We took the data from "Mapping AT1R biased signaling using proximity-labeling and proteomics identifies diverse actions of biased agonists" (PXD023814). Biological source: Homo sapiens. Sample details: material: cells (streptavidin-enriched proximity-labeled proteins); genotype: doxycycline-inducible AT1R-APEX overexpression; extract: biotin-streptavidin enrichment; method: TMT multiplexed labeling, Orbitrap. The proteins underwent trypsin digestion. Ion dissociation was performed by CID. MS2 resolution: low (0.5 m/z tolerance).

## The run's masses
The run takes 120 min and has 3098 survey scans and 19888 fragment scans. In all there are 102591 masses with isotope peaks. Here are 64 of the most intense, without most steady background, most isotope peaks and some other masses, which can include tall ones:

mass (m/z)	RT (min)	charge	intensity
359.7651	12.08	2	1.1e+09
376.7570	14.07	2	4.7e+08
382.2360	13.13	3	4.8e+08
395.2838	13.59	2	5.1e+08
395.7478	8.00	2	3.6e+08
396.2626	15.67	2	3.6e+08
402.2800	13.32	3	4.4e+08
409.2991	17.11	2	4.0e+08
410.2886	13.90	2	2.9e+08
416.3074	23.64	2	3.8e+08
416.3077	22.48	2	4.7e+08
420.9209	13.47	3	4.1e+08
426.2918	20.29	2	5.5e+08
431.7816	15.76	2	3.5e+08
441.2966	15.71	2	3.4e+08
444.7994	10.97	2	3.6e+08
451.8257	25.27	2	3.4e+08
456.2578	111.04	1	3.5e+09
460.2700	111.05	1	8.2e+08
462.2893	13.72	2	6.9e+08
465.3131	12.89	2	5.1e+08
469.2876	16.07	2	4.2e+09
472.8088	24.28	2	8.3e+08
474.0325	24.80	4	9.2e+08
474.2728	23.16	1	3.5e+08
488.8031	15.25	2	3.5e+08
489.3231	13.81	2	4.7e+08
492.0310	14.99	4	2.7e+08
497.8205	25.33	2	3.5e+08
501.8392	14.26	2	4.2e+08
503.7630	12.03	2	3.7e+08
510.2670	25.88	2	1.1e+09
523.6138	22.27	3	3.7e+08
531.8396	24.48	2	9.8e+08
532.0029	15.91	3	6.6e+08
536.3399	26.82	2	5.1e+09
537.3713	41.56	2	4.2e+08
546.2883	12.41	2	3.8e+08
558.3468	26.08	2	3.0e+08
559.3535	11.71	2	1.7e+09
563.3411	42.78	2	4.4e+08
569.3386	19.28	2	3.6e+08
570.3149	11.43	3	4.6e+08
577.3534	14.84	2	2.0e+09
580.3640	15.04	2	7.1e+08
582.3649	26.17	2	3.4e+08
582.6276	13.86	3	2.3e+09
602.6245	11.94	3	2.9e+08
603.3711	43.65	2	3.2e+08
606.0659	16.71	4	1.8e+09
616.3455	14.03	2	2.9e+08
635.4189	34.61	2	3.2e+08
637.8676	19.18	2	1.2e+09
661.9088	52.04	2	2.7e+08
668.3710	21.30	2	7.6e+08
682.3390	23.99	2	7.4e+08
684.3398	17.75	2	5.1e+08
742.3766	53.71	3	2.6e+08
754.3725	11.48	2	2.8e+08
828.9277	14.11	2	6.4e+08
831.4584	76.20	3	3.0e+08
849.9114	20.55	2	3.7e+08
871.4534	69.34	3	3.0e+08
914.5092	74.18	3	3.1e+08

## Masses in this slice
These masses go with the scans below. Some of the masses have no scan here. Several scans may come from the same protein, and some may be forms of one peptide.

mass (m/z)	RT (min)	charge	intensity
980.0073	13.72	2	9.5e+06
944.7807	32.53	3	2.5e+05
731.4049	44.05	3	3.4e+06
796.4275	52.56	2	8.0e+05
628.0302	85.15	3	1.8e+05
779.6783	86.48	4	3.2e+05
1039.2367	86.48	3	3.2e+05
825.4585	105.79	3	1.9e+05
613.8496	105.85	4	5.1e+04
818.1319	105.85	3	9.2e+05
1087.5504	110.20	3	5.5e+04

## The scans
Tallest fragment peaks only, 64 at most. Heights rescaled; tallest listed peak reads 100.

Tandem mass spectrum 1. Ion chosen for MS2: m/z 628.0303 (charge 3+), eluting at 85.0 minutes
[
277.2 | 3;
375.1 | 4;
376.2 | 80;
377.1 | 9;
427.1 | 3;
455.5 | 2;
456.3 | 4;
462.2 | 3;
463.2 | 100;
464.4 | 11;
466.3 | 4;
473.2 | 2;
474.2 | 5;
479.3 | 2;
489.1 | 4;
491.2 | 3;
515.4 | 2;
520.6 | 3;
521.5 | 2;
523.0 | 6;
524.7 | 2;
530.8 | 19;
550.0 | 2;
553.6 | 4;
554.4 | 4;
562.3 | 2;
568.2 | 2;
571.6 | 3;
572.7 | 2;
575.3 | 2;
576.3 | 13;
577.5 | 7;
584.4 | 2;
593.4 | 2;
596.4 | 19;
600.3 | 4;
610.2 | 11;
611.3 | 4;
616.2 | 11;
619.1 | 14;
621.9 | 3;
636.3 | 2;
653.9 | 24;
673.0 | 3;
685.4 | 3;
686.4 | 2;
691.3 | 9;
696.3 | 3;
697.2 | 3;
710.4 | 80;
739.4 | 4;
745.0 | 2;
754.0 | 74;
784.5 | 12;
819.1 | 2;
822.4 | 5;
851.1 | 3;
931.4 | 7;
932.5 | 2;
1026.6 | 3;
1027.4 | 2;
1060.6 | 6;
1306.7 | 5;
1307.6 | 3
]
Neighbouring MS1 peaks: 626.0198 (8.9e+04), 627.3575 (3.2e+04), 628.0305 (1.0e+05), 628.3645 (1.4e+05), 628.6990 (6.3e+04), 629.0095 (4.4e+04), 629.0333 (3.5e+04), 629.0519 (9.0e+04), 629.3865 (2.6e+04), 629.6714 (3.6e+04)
Fragment annotation: y1 +K(+229.16) at 376.2; y2 +S at 463.2; y3 +I at 576.3; y4 +D at 691.3; y5 +M at 822.4; b2 +(+229.16)-II at 456.3; b4 +TQ at 685.4; b5 +V at 784.5; b6 +F at 931.4; b6^2 at 466.3; b7 +E at 1060.6; b7^2 at 530.8; b8^2 +M at 596.4; b9 +D at 1306.7; b9^2 at 653.9; b10^2 +I at 710.4; b11^2 +S at 754.0; y1 M+1 at 377.1; y2 M+1 at 464.4; b6 M+1 at 932.5
Ranking:
#1 (+229.16)-IITQVFEMDISK(+229.16) (0.99)

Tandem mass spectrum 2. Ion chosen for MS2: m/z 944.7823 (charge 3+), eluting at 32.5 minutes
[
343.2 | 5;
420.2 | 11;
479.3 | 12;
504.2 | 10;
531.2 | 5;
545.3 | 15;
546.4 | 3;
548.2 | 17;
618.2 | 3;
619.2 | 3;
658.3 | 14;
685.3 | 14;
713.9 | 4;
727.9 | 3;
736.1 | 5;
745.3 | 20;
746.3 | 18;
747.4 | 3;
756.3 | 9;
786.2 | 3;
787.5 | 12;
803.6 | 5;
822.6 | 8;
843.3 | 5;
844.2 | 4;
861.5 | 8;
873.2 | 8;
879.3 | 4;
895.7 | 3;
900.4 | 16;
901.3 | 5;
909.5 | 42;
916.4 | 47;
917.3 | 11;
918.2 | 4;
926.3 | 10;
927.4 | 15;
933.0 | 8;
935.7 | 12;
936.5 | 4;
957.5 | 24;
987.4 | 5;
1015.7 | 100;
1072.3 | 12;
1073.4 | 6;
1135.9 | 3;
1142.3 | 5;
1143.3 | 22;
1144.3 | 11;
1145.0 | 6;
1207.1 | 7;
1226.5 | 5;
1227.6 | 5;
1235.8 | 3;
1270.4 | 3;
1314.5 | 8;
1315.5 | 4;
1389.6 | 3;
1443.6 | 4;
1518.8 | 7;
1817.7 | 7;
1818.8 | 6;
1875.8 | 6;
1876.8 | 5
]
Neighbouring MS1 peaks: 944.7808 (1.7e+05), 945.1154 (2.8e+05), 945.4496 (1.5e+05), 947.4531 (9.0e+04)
Fragment annotation: y4 at 420.2; y5 +Q at 548.2; y6 +H at 685.3; y7 +A at 756.3; y8 +S at 843.3; y9 +G at 900.4; y10 +G at 957.5; y10^2 at 479.3; y11 +D at 1072.3; y13 +NQ at 1314.5; y14 +E at 1443.6; y17 +PNY at 1817.7; y17^2 at 909.5; b3 +(+229.16)-LSD at 545.3; b5 +IE at 787.5; b6 +E at 916.4; b7 +V at 1015.7; b10 +PNY at 1389.6; b11 +E at 1518.8; b14 +NQD at 1875.8; b19^2 at 1143.3; b20^2 +Q at 1207.1; b21^2 +G at 1235.8; y5-NH3 at 531.2; b4 or y13^2 at 658.3; b3 M+1 at 546.4; y9 M+1 at 901.3; b6 M+1 at 917.3; y11 M+1 at 1073.4; y13 M+1 at 1315.5; y17 M+1 at 1818.8; b14 M+1 at 1876.8
Ranking:
#1 (+229.16)-LSDIEEVPNYENQDGGSAHQGSTR (0.99)

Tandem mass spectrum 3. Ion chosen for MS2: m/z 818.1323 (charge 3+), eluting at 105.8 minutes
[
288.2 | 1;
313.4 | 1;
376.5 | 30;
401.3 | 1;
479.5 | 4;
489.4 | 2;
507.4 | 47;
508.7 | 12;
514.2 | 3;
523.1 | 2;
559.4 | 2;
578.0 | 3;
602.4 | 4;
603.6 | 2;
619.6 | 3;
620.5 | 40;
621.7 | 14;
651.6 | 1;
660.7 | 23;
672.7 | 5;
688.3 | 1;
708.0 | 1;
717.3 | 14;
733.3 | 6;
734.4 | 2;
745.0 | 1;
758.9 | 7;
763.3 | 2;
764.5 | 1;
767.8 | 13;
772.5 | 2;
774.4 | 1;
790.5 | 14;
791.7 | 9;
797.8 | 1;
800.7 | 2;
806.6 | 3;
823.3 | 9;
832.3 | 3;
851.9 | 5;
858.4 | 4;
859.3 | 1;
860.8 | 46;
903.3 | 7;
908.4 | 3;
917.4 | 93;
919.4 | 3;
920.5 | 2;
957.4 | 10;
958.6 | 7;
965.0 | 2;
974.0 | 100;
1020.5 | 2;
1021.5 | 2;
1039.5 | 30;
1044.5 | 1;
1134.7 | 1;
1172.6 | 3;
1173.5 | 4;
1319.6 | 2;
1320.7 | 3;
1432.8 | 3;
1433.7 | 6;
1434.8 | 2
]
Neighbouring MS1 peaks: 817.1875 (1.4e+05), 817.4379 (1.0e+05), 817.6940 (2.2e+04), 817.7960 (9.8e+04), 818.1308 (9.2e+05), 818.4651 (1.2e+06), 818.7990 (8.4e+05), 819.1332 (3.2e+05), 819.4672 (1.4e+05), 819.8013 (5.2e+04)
Fragment annotation: y1 +K(+229.16) at 376.5; y2 +M at 507.4; y3 +I at 620.5; y4 +I at 733.3; y5 +G at 790.5; y7 +TE at 1020.5; b3 +(+229.16)-ITD at 559.4; b6 +IGE at 858.4; b7 +V at 957.4; b9 +SQ at 1172.6; b10 +F at 1319.6; b10^2 at 660.7; b11 +L at 1432.8; b11^2 at 717.3; b12^2 +T at 767.8; b13^2 +E at 832.3; b14^2 +G at 860.8; b15^2 +I at 917.4; b16^2 +I at 974.0; b17^2 +M at 1039.5; y2-H2O at 489.4; y3-H2O at 602.4; b9-H2O^2 at 578.0; b13-H2O^2 at 823.3; y3 M+1 at 621.7; y4 M+1 at 734.4; b6 M+1 at 859.3; b7 M+1 at 958.6
Ranking:
#1 (+229.16)-ITDIGEVSQFLTEGIIMK(+229.16) (0.99)

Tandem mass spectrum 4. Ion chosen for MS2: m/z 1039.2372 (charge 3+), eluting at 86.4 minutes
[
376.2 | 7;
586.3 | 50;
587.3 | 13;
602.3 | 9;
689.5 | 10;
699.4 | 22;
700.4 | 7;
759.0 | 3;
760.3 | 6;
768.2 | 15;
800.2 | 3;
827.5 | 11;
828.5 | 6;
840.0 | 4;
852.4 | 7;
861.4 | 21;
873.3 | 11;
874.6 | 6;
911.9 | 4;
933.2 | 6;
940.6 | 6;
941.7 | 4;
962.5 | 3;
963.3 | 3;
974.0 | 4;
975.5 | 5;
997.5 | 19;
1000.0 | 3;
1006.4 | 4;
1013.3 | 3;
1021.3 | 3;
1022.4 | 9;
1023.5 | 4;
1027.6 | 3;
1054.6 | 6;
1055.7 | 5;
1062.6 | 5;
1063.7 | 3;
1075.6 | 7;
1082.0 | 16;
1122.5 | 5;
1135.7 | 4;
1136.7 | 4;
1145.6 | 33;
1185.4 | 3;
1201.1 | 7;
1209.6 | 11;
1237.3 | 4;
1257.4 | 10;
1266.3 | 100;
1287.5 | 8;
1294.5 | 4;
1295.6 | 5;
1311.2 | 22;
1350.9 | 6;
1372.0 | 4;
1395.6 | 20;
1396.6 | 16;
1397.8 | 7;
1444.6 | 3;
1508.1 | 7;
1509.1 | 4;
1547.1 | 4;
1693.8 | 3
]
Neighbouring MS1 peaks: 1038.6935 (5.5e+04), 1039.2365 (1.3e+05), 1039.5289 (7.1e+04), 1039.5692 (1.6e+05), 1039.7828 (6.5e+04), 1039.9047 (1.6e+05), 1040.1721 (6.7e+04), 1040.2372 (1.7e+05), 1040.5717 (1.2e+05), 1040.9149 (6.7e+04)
Fragment annotation: y1 +K(+229.16) at 376.2; y3 +PL at 586.3; y4 +L at 699.4; y5 +Q at 827.5; y6 +L at 940.6; y7 +N at 1054.6; y9 +QL at 1295.6; y13^2 at 861.4; b5 at 760.3; b6 +I at 873.3; b9 +C(+57.02)C(+57.02)T at 1294.5; b10 +T at 1395.6; b19^2 at 1209.6; b16-H2O^2 at 1022.4; y3 M+1 at 587.3; y4 M+1 at 700.4; y5 M+1 at 828.5; y6 M+1 at 941.7; y7 M+1 at 1055.7; b10 M+1 at 1396.6
Ranking:
#1 (+229.16)-SNSEIIC(+57.02)C(+57.02)TTPSLQQLNLQLPLK(+229.16) (0.99)

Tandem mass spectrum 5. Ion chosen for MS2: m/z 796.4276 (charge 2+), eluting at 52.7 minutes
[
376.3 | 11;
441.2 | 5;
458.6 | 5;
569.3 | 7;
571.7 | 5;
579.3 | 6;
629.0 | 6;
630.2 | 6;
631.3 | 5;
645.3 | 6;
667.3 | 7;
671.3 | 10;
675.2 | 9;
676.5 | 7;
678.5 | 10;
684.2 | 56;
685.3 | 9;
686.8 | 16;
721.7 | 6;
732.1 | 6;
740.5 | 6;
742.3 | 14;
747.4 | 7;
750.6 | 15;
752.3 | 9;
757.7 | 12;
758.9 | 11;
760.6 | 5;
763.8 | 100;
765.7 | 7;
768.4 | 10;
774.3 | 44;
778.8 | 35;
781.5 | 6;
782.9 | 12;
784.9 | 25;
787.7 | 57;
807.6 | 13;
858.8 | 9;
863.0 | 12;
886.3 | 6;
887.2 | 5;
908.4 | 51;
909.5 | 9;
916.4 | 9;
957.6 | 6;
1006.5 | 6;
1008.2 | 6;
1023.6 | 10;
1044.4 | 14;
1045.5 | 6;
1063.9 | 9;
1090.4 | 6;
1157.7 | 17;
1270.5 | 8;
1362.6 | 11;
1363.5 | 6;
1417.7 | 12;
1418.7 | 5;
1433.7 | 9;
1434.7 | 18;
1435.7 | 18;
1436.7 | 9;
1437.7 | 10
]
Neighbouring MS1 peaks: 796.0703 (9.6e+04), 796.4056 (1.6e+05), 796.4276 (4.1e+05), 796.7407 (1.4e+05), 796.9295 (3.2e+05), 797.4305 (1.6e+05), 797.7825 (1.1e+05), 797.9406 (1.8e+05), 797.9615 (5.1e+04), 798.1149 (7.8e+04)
Fragment annotation: y5 at 676.5; y6 +M at 807.6; y7 +T at 908.4; y8 +D at 1023.6; b2 +(+229.16)-PN at 441.2; b3 +Q at 569.3; b4 +D at 684.2; b6 +TM at 916.4; b7 +Q at 1044.4; b8 +I at 1157.7; b9 +L at 1270.5; b10 +F at 1417.7; y8-NH3 at 1006.5; b4-NH3 at 667.3; b5-NH3 at 768.4; precursor-H2O^2 at 787.7; b4 M+1 at 685.3; y7 M+1 at 909.5; b7 M+1 at 1045.5; b10 M+1 at 1418.7
Ranking:
#1 (+229.16)-PNQDTMQILFR (0.99)

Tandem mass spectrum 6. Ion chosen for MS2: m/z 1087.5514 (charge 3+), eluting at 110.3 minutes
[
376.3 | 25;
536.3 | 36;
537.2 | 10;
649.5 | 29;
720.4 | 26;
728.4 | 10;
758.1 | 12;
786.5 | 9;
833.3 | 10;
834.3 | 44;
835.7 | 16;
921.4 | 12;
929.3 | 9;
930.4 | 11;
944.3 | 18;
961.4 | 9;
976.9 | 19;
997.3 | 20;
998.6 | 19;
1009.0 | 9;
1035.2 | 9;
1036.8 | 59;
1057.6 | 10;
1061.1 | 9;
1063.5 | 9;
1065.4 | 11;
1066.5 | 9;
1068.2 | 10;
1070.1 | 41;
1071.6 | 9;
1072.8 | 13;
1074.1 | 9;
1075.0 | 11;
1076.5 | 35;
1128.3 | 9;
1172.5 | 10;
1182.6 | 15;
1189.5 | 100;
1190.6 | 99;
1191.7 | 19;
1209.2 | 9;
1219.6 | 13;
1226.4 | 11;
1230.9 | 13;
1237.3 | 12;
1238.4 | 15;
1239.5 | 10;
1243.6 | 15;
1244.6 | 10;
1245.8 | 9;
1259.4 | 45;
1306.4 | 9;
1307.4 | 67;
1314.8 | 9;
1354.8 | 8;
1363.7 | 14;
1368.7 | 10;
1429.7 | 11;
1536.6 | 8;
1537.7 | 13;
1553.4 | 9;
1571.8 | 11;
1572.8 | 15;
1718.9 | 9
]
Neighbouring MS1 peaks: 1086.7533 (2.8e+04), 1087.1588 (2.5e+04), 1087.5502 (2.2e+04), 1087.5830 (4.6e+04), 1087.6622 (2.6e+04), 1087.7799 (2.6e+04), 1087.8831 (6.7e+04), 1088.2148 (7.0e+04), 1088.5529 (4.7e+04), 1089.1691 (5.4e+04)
Fragment annotation: y1 +K(+229.16) at 376.3; y2 +C(+57.02) at 536.3; y3 +L at 649.5; y5 +NA at 834.3; y8 +DMY at 1243.6; y10 +DA at 1429.7; y14^2 at 930.4; y16^2 +PD at 1036.8; b5 at 833.3; b6 +Q at 961.4; b7 +D at 1076.5; b8 +I at 1189.5; b12 at 1571.8; b12^2 at 786.5; b13 +F at 1718.9; y14-H2O^2 at 921.4; b8-NH3 at 1172.5; y4 or b4 at 720.4; y2 M+1 at 537.2; y8 M+1 at 1244.6
Ranking:
#1 (+229.16)-DLDFLQDIPDGLFLDADMYNALC(+57.02)K(+229.16) (0.99)

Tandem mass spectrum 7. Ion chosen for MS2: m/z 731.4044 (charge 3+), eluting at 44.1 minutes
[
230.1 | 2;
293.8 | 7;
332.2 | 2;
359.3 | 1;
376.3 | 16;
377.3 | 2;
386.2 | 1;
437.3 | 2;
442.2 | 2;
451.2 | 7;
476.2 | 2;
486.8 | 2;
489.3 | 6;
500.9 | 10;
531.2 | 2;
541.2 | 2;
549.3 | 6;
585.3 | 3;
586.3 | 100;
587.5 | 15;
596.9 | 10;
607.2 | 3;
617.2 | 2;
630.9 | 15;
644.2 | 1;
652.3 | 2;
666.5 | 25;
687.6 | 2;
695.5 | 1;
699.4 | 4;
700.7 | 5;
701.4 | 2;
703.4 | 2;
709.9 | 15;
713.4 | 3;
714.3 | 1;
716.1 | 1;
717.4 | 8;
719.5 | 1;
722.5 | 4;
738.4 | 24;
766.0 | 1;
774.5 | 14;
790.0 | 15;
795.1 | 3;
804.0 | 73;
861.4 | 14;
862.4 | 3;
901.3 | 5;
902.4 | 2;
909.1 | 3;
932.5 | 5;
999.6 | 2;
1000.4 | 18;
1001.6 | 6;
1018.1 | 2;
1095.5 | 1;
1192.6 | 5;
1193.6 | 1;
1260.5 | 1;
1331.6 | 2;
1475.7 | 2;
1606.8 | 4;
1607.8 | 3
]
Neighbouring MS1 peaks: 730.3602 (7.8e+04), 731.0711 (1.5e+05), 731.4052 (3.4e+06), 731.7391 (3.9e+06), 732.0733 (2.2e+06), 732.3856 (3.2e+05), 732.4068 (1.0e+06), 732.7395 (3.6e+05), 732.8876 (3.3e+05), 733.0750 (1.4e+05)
Fragment annotation: y1 +K(+229.16) at 376.3; y2 +I at 489.3; y3 +P at 586.3; y3^2 at 293.8; y4 +M at 717.4; y5 +G at 774.5; y6 +S at 861.4; y7 +A at 932.5; y8 +Y at 1095.5; y9 +P at 1192.6; y9^2 at 596.9; y13^2 at 790.0; b1 +(+229.16)-R at 386.2; b6^2 at 451.2; b7 +V at 1000.4; b7^2 at 500.9; b8^2 +P at 549.3; b9^2 +Y at 630.9; b10 +A at 1331.6; b10^2 at 666.5; b11^2 +S at 709.9; b12 +G at 1475.7; b12^2 at 738.4; b13 +M at 1606.8; b13^2 at 804.0; b15^2 +PI at 909.1; y4-H2O at 699.4; b11-H2O^2 at 700.7; b13-H2O^2 at 795.1; y1 M+1 at 377.3; y3 M+1 at 587.5; y6 M+1 at 862.4; b7 M+1 at 1001.6; y9 M+1 at 1193.6; b13 M+1 at 1607.8
Ranking:
#1 (+229.16)-RPMASEVPYASGMPIK(+229.16) (0.99)

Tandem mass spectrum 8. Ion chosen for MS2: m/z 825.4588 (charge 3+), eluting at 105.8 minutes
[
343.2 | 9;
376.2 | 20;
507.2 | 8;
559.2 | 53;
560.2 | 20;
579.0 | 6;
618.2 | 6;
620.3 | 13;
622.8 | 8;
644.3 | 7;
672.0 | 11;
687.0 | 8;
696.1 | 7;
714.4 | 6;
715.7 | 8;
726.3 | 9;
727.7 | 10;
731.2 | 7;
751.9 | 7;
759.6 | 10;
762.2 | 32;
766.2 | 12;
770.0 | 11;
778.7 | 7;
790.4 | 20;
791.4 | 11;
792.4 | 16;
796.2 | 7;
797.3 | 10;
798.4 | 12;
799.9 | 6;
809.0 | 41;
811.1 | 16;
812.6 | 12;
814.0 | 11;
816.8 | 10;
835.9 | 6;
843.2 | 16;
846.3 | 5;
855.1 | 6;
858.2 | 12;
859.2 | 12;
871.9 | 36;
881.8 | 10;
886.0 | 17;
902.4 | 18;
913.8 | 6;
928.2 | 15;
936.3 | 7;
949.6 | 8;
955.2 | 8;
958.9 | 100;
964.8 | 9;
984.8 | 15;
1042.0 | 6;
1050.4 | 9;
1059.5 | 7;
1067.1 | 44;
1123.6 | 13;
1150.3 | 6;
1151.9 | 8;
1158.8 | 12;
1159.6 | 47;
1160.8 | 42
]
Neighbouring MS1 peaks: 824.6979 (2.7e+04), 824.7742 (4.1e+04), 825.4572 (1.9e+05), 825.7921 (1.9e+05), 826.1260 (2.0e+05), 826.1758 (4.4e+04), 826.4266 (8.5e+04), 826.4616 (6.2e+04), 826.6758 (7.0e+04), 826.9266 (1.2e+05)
Relative to scan 3, the neutral mass is about 21.98 Da heavier. Shared peaks include that scan's b3, y1, y2, y3 and y5. Moved by the same mass, divided by the ion's charge: scan 3's b14^2 to 871.9, b15^2 to 928.2.
Fragment annotation: y1 +K(+229.16) at 376.2; y2 +M at 507.2; y3 +I at 620.3; y5 +GI at 790.4; y10^2 at 715.7; y11^2 +S at 759.6; y12^2 +V at 809.0; y14^2 +GE at 902.4; y15^2 +I at 958.9; b1 +(+229.16)-I at 343.2; b3 +TD at 559.2; b14^2 at 871.9; b15^2 +I at 928.2; y12-H2O^2 at 799.9; y15-H2O^2 at 949.6; a4 at 644.3; b3 M+1 at 560.2; y5 M+1 at 791.4
Ranking:
#1 (+229.16)-ITDIGEVSQFLTEGIIMK(+229.16) with a sodium ion in place of a proton (+21.982 Da) (unlocalised) (0.90)

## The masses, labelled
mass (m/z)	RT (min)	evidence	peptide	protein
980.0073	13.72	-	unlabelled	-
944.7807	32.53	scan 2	(+229.16)-LSDIEEVPNYENQDGGSAHQGSTR	FAT3
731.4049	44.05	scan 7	(+229.16)-RPMASEVPYASGMPIK(+229.16)	a variant or close relative of PIP5K1A
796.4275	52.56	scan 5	(+229.16)-PNQDTMQILFR	ARHGAP12
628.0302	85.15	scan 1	(+229.16)-IITQVFEMDISK(+229.16)	TBC1D4
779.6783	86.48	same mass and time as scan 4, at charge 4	(+229.16)-SNSEIIC(+57.02)C(+57.02)TTPSLQQLNLQLPLK(+229.16)	MET
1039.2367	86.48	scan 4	(+229.16)-SNSEIIC(+57.02)C(+57.02)TTPSLQQLNLQLPLK(+229.16)	MET
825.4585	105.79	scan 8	(+229.16)-ITDIGEVSQFLTEGIIMK(+229.16) + a sodium ion in place of a proton (+21.982 Da) (site open)	MET
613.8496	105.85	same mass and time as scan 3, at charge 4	(+229.16)-ITDIGEVSQFLTEGIIMK(+229.16)	MET
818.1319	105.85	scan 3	(+229.16)-ITDIGEVSQFLTEGIIMK(+229.16)	MET
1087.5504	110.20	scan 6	(+229.16)-DLDFLQDIPDGLFLDADMYNALC(+57.02)K(+229.16)	PIP5K1A

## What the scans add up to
- Scans 3, 4 and 8: 2 peptides of Hepatocyte growth factor receptor (MET, P08581). These scans cover residues 794-816 and 1115-1132 of its 1390 residues.
- Scans 6 and 7: 2 peptides of Phosphatidylinositol 4-phosphate 5-kinase type-1 alpha (PIP5K1A, Q99755) or of its close relatives.